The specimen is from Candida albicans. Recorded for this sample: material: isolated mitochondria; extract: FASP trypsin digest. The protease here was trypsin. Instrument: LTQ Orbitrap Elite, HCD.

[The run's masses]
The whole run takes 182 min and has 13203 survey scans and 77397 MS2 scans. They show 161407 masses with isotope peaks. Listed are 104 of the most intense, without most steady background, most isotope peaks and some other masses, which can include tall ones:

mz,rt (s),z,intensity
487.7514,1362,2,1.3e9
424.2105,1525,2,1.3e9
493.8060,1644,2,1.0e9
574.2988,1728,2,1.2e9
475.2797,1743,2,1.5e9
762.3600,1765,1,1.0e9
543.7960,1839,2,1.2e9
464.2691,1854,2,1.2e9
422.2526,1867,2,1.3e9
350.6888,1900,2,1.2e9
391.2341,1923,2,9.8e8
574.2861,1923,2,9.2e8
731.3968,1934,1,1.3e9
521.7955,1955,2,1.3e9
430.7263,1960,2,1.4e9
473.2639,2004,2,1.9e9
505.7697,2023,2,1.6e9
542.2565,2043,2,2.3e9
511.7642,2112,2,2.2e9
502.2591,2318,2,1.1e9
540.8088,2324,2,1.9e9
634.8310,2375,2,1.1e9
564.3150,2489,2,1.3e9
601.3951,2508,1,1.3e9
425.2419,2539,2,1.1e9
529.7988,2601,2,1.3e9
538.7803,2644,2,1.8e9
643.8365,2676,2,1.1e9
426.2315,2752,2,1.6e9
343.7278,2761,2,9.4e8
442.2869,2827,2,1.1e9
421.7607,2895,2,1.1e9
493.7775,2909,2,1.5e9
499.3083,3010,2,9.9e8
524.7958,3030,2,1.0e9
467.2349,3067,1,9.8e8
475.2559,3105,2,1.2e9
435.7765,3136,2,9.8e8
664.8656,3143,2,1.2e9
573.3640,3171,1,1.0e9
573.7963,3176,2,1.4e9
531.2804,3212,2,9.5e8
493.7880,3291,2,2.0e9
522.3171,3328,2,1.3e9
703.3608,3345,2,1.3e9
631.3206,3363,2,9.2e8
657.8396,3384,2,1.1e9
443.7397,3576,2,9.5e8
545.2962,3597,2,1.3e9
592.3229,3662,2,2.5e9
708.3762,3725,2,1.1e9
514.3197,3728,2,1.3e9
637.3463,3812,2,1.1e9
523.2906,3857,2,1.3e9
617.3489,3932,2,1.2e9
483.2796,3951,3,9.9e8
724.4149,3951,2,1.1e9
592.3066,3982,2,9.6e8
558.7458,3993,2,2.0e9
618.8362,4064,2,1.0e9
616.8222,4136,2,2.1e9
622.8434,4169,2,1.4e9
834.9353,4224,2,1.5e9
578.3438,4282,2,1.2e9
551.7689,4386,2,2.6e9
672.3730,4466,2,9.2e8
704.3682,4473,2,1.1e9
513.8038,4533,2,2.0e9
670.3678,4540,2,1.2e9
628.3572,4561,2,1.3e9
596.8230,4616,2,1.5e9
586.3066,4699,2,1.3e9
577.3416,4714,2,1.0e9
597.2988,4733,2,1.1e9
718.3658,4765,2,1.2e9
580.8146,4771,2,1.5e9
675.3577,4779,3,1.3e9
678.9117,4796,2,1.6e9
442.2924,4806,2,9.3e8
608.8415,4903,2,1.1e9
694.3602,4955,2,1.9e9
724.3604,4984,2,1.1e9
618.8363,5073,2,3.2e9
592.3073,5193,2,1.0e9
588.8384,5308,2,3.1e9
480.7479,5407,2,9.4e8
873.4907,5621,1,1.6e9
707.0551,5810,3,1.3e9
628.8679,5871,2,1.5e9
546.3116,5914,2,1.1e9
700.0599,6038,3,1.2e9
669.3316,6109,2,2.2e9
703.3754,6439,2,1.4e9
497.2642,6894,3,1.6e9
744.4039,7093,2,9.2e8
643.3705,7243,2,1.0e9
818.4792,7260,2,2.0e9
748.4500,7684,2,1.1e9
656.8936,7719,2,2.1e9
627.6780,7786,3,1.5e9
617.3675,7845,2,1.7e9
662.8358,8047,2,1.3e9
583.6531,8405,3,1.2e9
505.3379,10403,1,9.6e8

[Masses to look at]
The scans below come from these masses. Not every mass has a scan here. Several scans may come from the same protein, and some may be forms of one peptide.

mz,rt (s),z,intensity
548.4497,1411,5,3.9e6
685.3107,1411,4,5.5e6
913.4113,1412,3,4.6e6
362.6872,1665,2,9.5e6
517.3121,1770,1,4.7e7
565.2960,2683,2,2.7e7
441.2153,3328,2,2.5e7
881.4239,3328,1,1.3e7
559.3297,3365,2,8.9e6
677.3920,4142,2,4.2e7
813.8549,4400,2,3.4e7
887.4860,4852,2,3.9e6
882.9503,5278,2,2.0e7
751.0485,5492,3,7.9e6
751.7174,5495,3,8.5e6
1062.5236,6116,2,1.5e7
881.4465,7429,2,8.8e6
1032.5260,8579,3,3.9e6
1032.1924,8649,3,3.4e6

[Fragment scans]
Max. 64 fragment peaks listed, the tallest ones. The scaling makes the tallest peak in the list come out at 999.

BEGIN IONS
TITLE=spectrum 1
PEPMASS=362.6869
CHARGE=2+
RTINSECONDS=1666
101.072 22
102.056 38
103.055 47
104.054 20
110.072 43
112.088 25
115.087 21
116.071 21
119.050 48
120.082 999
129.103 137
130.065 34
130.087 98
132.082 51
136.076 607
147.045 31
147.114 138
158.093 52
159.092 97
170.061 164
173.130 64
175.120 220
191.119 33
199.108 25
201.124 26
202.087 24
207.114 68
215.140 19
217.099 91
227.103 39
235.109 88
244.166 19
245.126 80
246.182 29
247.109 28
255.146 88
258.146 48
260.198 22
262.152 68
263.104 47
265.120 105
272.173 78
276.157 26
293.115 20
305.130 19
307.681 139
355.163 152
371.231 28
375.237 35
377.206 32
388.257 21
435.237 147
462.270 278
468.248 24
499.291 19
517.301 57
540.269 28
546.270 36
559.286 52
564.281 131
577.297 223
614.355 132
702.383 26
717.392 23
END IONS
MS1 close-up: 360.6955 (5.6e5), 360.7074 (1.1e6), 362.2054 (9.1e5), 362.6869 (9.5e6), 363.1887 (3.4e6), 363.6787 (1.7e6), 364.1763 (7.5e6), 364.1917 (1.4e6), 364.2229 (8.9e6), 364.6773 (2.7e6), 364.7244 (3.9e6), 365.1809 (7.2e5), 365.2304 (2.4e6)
Annotation: 147.114 (y1), 577.297 (y6), 235.109 (b2), 129.103 (y1-H2O), 130.087 (y1-NH3), 559.286 (y6-H2O), 217.099 (b2-H2O), 207.114 (a2), 120.082 (Imm-F)
Match: FSANASK
Confidence in the match: medium

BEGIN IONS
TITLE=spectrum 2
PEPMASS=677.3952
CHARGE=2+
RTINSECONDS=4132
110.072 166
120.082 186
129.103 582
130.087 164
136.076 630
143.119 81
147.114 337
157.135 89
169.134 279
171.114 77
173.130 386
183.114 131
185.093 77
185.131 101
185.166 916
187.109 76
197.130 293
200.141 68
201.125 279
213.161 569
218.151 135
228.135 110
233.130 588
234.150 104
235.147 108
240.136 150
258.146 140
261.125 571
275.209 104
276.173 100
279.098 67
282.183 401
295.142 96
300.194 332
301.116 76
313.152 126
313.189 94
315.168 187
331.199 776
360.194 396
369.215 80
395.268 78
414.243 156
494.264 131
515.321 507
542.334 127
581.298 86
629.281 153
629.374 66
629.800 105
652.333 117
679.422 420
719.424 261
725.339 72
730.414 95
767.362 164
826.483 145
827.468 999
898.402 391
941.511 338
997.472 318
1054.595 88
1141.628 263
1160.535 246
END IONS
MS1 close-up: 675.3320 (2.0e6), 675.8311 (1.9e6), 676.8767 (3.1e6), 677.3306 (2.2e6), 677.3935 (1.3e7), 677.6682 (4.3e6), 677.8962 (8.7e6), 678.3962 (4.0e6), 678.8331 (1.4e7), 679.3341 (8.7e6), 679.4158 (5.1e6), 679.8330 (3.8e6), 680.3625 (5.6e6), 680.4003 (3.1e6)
Annotation: 147.114 (y1), 218.151 (y2), 515.321 (y5), 730.414 (y7), 827.468 (y8), 941.511 (y9), 1054.595 (y10), 1141.628 (y11), 213.161 (b2), 300.194 (b3), 129.103 (y1-H2O), 130.087 (y1-NH3), 200.141 (y2-H2O), 201.125 (y2-NH3), 282.183 (b3-H2O), 395.268 (b4-H2O), 185.166 (a2), 295.142 (int NPT-H2O), 313.152 (int NPT), 315.168 (int SLN), 369.215 (int PSLA)
Match: LVSLNPTNPSLAK
Confidence in the match: high

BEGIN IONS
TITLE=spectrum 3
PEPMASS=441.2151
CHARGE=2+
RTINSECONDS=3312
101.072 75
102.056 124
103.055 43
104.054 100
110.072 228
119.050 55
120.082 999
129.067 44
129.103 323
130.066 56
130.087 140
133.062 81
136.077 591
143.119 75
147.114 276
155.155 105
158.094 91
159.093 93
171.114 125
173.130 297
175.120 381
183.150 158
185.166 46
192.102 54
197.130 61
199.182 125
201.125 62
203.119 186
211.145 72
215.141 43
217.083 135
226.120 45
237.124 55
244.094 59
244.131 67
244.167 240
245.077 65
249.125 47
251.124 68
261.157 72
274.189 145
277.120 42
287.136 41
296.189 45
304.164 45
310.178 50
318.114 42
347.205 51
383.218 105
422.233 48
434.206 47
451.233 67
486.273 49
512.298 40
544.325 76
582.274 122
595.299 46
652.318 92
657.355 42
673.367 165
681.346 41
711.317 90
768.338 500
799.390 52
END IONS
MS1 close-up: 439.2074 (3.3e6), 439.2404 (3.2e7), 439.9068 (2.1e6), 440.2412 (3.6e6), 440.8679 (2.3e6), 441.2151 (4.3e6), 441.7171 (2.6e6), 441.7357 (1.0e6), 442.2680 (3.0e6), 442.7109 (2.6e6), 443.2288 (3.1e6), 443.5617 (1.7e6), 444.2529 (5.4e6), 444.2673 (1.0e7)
Annotation: 175.120 (y1), 304.164 (y2), 451.233 (y3), 582.274 (y4), 711.317 (y5), 768.338 (y6), 171.114 (b2), 158.094 (y1-NH3), 287.136 (y2-NH3), 434.206 (y3-NH3), 143.119 (a2), 318.114 (int GEM), 102.056 (Imm-E), 104.054 (Imm-M), 120.082 (Imm-F)
Match: IGEMFER
Confidence in the match: high
Likely interfering peptide: FMDQFGPDHAR [z=3] - 383.218 (y3), 595.299 (y5), 652.318 (y6), 799.390 (y7)

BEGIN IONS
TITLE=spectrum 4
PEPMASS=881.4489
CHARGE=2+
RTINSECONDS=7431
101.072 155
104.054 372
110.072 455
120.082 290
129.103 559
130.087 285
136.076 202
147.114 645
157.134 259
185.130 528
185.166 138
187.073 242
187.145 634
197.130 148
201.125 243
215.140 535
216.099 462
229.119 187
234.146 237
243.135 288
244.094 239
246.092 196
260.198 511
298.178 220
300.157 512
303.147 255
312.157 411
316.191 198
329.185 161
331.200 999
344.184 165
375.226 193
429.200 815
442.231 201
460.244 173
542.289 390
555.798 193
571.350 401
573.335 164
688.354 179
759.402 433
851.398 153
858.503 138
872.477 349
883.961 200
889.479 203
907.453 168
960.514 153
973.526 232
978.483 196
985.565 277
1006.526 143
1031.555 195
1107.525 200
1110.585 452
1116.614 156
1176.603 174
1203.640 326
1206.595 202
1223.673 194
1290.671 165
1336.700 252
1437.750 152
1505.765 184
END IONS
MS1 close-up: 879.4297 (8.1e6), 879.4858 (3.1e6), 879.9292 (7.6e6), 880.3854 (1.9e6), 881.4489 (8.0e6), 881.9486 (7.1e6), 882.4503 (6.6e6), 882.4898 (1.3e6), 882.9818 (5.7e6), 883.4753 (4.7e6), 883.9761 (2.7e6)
Annotation: 147.114 (y1), 234.146 (y2), 331.200 (y3), 460.244 (y4), 573.335 (y5), 688.354 (y6), 759.402 (y7), 872.477 (y8), 985.565 (y9), 1116.614 (y10), 1203.640 (y11), 185.130 (b2), 129.103 (y1-H2O), 130.087 (y1-NH3), 442.231 (y4-H2O), 157.134 (a2), 300.157 (int LAD), 429.200 (int ADIE), 104.054 (Imm-M)
Match: IAMNESMLLADIEPSK
Confidence in the match: high

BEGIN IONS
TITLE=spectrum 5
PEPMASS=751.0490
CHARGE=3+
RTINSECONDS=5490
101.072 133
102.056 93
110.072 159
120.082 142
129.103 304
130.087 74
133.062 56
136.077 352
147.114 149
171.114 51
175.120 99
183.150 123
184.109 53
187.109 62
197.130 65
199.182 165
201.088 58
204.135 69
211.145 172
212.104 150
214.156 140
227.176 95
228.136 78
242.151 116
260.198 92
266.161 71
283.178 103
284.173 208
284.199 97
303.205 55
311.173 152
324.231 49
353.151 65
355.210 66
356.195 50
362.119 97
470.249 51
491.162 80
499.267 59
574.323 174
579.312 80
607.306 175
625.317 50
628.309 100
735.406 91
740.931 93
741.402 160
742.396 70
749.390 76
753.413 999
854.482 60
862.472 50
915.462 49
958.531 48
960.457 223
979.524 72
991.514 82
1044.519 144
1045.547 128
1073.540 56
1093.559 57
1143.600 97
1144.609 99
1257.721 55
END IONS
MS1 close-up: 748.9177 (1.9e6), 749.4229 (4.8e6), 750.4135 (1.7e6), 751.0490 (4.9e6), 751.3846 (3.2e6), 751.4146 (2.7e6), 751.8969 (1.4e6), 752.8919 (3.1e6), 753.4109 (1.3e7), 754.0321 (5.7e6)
Annotation: 147.114 (y1), 499.267 (y4), 628.309 (y5), 741.402 (y6), 854.482 (y7), 749.390 (b7), 862.472 (b8), 991.514 (b9), 129.103 (y1-H2O), 130.087 (y1-NH3), 1044.519 (b18-NH3^2), 101.072 (Imm-Q), 102.056 (Imm-E), 110.072 (Imm-H), 120.082 (Imm-F), 136.077 (Imm-Y)
Match: KFSELSGIEYDQLLESHQK
Confidence in the match: fairly high

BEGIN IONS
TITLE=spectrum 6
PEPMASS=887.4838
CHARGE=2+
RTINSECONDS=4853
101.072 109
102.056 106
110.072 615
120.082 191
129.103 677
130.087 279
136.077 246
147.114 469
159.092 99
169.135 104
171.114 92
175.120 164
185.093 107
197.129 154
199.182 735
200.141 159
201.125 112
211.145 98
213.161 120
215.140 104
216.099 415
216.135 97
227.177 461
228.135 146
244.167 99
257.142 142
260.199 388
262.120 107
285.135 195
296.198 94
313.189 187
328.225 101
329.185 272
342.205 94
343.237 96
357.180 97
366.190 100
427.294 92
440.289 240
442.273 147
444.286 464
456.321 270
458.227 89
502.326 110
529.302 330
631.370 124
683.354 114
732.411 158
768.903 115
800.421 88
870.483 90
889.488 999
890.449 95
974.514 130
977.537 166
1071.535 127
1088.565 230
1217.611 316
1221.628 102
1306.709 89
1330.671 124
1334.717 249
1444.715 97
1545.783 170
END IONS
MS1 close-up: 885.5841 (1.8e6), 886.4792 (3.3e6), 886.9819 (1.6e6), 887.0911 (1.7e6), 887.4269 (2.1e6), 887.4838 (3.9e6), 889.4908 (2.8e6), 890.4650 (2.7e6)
Annotation: 147.114 (y1), 260.199 (y2), 502.326 (y4), 631.370 (y5), 732.411 (y6), 974.514 (y8), 1088.565 (y9), 1217.611 (y10), 1545.783 (y13), 227.177 (b2), 328.225 (b3), 442.273 (b4), 129.103 (y1-H2O), 130.087 (y1-NH3), 1071.535 (y9-NH3), 199.182 (a2), 329.185 (int ITN), 357.180 (int NLE), 458.227 (int TNLE), 101.072 (Imm-Q), 102.056 (Imm-E)
Match: IITNLENNQTEEIIK isolated at M+2
Confidence in the match: high

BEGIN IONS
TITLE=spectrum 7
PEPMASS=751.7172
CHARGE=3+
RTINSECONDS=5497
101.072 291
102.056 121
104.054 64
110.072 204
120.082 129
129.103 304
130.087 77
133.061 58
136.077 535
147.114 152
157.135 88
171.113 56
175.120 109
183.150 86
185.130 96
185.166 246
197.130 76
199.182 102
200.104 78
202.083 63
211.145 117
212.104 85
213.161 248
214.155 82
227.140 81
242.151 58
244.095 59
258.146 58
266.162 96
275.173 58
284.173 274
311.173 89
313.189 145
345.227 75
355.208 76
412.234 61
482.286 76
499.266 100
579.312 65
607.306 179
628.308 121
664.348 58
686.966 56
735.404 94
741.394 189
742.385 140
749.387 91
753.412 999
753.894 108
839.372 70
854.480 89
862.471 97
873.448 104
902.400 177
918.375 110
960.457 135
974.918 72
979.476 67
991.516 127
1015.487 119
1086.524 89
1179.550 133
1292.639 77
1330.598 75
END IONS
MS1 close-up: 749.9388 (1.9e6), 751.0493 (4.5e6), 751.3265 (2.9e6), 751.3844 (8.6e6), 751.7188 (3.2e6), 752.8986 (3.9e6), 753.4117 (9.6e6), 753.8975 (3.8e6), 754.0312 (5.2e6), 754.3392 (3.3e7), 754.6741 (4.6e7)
Annotation: 147.114 (y1), 275.173 (y2), 412.234 (y3), 499.266 (y4), 628.308 (y5), 741.394 (y6), 854.480 (y7), 749.387 (b7), 862.471 (b8), 991.516 (b9), 129.103 (y1-H2O), 130.087 (y1-NH3), 258.146 (y2-NH3), 979.476 (y17-H2O^2), 101.072 (Imm-Q), 102.056 (Imm-E), 110.072 (Imm-H), 120.082 (Imm-F), 136.077 (Imm-Y)
Match: KFSELSGIEYDQLLESHQK isolated at M+2
Confidence in the match: high

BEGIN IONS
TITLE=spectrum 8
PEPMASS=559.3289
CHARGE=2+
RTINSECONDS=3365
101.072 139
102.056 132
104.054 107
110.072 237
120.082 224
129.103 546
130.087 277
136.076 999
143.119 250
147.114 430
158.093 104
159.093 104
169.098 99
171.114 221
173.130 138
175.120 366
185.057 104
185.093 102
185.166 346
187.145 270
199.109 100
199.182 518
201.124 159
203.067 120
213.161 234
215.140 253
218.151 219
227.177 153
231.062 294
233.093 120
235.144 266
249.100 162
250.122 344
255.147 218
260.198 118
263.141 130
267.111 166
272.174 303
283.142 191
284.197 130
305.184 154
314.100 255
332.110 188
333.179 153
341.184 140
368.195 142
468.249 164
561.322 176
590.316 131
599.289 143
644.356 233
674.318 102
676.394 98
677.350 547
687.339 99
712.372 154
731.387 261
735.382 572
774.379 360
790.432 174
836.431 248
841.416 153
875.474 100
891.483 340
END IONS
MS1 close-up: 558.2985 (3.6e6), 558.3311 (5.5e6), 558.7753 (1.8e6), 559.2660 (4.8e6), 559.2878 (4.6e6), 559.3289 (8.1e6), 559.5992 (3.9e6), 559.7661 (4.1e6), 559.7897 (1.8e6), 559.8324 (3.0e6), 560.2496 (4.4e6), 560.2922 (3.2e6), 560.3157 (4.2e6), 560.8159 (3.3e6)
Annotation: 147.114 (y1), 260.198 (y2), 676.394 (y6), 891.483 (y8), 227.177 (b2), 129.103 (y1-H2O), 130.087 (y1-NH3), 199.182 (a2), 101.072 (Imm-Q), 102.056 (Imm-E)
Match: ILSQTESVLK
Confidence in the match: fairly high
Likely interfering peptide: NYEIMYGTK [z=2] - 305.184 (y3), 468.249 (y4), 599.289 (y5), 712.372 (y6), 841.416 (y7)

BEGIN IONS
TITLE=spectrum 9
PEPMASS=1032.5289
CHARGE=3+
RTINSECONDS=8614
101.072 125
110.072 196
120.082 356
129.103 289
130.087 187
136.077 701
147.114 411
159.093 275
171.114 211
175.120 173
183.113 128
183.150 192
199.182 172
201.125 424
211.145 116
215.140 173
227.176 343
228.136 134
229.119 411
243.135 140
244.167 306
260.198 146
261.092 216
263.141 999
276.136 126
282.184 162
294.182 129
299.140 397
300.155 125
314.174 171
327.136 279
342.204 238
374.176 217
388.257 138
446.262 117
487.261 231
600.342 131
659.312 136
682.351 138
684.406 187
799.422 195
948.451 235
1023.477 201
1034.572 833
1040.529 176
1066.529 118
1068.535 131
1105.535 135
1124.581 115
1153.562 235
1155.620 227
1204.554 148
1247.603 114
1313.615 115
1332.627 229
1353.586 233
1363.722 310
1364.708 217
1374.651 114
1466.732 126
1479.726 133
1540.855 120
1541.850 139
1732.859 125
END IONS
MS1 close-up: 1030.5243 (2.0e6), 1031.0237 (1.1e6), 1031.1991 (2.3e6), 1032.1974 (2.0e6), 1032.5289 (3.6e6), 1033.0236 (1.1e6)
Annotation: 147.114 (y1), 260.198 (y2), 388.257 (y3), 1066.529 (y9), 1153.562 (y10), 1363.722 (y12), 682.351 (y12^2), 327.136 (b2), 1332.627 (b11), 129.103 (y1-H2O), 130.087 (y1-NH3), 299.140 (a2), 300.155 (int EIG), 314.174 (int ALE), 101.072 (Imm-Q), 110.072 (Imm-H), 136.077 (Imm-Y)
Match: YYLQALEHANEIGLDPLSDEYTGIQLK isolated at M+2
Confidence in the match: fairly high

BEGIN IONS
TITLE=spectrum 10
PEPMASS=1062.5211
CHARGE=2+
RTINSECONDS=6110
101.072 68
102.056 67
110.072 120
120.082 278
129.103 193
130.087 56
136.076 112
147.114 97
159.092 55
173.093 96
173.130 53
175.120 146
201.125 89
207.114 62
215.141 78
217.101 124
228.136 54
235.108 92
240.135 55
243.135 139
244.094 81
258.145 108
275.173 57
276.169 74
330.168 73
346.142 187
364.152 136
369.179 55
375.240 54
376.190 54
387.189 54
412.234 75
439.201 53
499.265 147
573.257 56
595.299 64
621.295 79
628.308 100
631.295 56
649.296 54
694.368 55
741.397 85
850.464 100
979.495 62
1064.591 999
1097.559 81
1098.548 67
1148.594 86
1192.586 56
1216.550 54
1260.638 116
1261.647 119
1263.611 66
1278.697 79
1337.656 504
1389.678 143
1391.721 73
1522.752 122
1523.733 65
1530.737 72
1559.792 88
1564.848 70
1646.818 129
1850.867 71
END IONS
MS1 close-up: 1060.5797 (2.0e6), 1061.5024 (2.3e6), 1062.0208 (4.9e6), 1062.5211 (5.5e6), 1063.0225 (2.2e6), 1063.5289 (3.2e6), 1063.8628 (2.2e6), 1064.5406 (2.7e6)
Annotation: 147.114 (y1), 275.173 (y2), 412.234 (y3), 499.265 (y4), 628.308 (y5), 741.397 (y6), 1097.559 (y9), 1260.638 (y10), 1389.678 (y11), 1559.792 (y13), 1646.818 (y14), 235.108 (b2), 364.152 (b3), 621.295 (b6), 129.103 (y1-H2O), 130.087 (y1-NH3), 258.145 (y2-NH3), 979.495 (y17-H2O^2), 217.101 (b2-H2O), 346.142 (b3-H2O), 207.114 (a2), 330.168 (int SEL), 387.189 (int ELSG), 101.072 (Imm-Q), 102.056 (Imm-E), 110.072 (Imm-H), 120.082 (Imm-F), 136.076 (Imm-Y), 1261.647 (y10 isotope)
Match: FSELSGIEYDQLLESHQK isolated at M+1
Confidence in the match: high

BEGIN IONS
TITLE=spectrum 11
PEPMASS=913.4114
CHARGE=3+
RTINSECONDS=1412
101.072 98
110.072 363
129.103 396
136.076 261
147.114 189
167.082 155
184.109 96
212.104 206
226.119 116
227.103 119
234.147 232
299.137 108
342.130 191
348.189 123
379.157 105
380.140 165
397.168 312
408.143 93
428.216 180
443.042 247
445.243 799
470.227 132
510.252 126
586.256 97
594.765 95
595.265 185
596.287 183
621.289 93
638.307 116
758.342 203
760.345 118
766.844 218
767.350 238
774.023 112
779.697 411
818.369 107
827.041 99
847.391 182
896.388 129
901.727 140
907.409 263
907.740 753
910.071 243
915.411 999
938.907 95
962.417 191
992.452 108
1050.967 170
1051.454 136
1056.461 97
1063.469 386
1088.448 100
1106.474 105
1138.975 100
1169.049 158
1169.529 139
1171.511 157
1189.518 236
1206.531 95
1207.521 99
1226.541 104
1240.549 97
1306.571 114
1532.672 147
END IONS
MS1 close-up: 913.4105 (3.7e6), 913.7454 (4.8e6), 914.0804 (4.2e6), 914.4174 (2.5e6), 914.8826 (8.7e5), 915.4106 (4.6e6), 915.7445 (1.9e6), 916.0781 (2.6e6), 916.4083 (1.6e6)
Annotation: 147.114 (y1), 234.147 (y2), 348.189 (y3), 445.243 (y4), 760.345 (y7), 847.391 (y8), 962.417 (y9), 1063.469 (y10), 596.287 (y11^2), 1306.571 (y12), 1532.672 (y14), 766.844 (y14^2), 938.907 (y17^2), 1050.967 (y19^2), 1171.511 (y21^2), 827.041 (y22^3), 397.168 (b3), 510.252 (b4), 638.307 (b5), 1206.531 (b10), 129.103 (y1-H2O), 428.216 (y4-NH3), 1106.474 (y20-NH3^2), 379.157 (b3-H2O), 380.140 (b3-NH3), 621.289 (b5-NH3), 758.342 (b6-NH3), 1189.518 (b10-NH3), 594.765 (b10-H2O^2), 595.265 (b10-NH3^2), 1138.975 (b20-NH3^2), 101.072 (a1), 907.409 (precursor-H2O^3), 907.740 (precursor-NH3^3), 184.109 (int NP-CO), 212.104 (int NP), 227.103 (int PE), 299.137 (int SNP), 342.130 (int PED), 470.227 (int PEDK), 110.072 (Imm-H), 767.350 (y14^2 isotope)
Match: QMHLQHSETNPEDKTDSNSNPNSK
Confidence in the match: high

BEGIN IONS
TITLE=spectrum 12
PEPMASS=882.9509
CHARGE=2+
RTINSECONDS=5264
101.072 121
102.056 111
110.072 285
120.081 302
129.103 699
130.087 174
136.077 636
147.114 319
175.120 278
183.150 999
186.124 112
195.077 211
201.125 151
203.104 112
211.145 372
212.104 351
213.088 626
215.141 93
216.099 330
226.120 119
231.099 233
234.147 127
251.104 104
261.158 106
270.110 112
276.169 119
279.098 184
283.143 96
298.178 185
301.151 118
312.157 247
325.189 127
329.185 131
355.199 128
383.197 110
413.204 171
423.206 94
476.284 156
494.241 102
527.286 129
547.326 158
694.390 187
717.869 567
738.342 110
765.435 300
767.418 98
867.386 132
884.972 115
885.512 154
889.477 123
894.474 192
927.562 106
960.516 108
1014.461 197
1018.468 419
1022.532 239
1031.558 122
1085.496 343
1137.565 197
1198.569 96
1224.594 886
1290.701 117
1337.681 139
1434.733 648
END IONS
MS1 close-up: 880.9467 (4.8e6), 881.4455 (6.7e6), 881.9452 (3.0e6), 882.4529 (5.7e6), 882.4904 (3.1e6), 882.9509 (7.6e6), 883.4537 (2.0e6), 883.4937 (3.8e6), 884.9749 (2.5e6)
Annotation: 175.120 (y1), 276.169 (y2), 476.284 (y4), 547.326 (y5), 694.390 (y6), 765.435 (y7), 894.474 (y8), 1022.532 (y9), 1137.565 (y10), 1224.594 (y11), 1337.681 (y12), 1434.733 (y13), 717.869 (y13^2), 231.099 (b2), 213.088 (b2-H2O), 312.157 (b3-H2O), 102.056 (a1), 203.104 (a2), 298.178 (int TVP), 413.204 (int PISD), 101.072 (Imm-Q), 120.081 (Imm-F)
Match: ETVPISDQEAFATVTR isolated at M+1
Confidence in the match: high

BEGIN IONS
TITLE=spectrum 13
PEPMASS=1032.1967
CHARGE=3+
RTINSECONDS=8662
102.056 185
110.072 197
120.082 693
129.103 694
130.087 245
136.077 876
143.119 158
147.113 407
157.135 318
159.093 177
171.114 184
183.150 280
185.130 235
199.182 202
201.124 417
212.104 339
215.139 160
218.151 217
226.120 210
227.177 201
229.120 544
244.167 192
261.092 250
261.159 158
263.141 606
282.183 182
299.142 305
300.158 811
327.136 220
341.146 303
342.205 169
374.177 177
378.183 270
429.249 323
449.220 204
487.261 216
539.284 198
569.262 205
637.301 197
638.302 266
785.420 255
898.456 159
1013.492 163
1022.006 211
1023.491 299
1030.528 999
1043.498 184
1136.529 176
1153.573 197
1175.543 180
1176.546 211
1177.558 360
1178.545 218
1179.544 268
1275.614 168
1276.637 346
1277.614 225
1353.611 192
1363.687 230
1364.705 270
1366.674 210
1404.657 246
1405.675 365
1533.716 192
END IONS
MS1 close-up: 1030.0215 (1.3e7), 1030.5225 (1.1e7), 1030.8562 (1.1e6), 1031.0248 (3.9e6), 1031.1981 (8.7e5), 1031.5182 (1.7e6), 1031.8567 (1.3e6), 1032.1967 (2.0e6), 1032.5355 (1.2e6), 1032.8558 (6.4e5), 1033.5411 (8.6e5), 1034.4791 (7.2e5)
Annotation: 147.113 (y1), 1153.573 (y10), 1363.687 (y12), 327.136 (b2), 1136.529 (b20^2), 129.103 (y1-H2O), 130.087 (y1-NH3), 299.142 (a2), 102.056 (Imm-E), 110.072 (Imm-H), 136.077 (Imm-Y)
Match: YYLQALEHANEIGLDPLSDEYTGIQLK isolated at M+1
Confidence in the match: very low

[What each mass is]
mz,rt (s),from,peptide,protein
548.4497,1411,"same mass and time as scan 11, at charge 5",QMHLQHSETNPEDKTDSNSNPNSK,Mitochondrial inner membrane i-AAA protease supercomplex subunit MGR3 (A0A1D8PSL1)
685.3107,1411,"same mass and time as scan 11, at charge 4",QMHLQHSETNPEDKTDSNSNPNSK,Mitochondrial inner membrane i-AAA protease supercomplex subunit MGR3 (A0A1D8PSL1)
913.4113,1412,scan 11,QMHLQHSETNPEDKTDSNSNPNSK,Mitochondrial inner membrane i-AAA protease supercomplex subunit MGR3 (A0A1D8PSL1)
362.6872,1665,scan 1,FSANASK (uncertain),"VPS16, if the peptide is right"
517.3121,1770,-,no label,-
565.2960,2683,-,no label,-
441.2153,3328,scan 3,IGEMFER,Mitochondrial inner membrane i-AAA protease supercomplex subunit MGR3 (A0A1D8PSL1)
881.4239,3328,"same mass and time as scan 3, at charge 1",IGEMFER,Mitochondrial inner membrane i-AAA protease supercomplex subunit MGR3 (A0A1D8PSL1)
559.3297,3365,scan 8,ILSQTESVLK,VPS16
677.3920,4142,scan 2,LVSLNPTNPSLAK,Mitochondrial inner membrane i-AAA protease supercomplex subunit MGR3 (A0A1D8PSL1)
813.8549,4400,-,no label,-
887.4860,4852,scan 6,IITNLENNQTEEIIK isolated at M+2,VPS16
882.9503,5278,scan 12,ETVPISDQEAFATVTR isolated at M+1,Mitochondrial inner membrane i-AAA protease supercomplex subunit MGR3 (A0A1D8PSL1)
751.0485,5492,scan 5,KFSELSGIEYDQLLESHQK,Mitochondrial inner membrane i-AAA protease supercomplex subunit MGR3 (A0A1D8PSL1)
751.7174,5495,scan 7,KFSELSGIEYDQLLESHQK isolated at M+2,Mitochondrial inner membrane i-AAA protease supercomplex subunit MGR3 (A0A1D8PSL1)
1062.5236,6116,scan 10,FSELSGIEYDQLLESHQK isolated at M+1,Mitochondrial inner membrane i-AAA protease supercomplex subunit MGR3 (A0A1D8PSL1)
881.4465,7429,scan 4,IAMNESMLLADIEPSK,Mitochondrial inner membrane i-AAA protease supercomplex subunit MGR3 (A0A1D8PSL1)
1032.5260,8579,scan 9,YYLQALEHANEIGLDPLSDEYTGIQLK isolated at M+2,Mitochondrial inner membrane i-AAA protease supercomplex subunit MGR3 (A0A1D8PSL1)
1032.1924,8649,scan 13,YYLQALEHANEIGLDPLSDEYTGIQLK isolated at M+1 (only a guess),"Mitochondrial inner membrane i-AAA protease supercomplex subunit MGR3 (A0A1D8PSL1), if the peptide is right"

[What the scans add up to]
- Scans 2, 3, 4, 5, 7, 9, 10, 11 and 12: 8 peptides of Mitochondrial inner membrane i-AAA protease supercomplex subunit MGR3 (CAALFM_CR03860CA, A0A1D8PSL1). These scans cover residues 112-145, 199-211, 322-337, 366-408 and 416-431 of its 554 residues. Scan 13 may belong here too.
- Scans 6 and 8: 2 peptides of Probable vacuolar protein sorting-associated protein 16 homolog (VPS16, A0A1D8PDC9). These scans cover residues 148-162 and 658-667 of its 946 residues. Scan 1 may belong here too.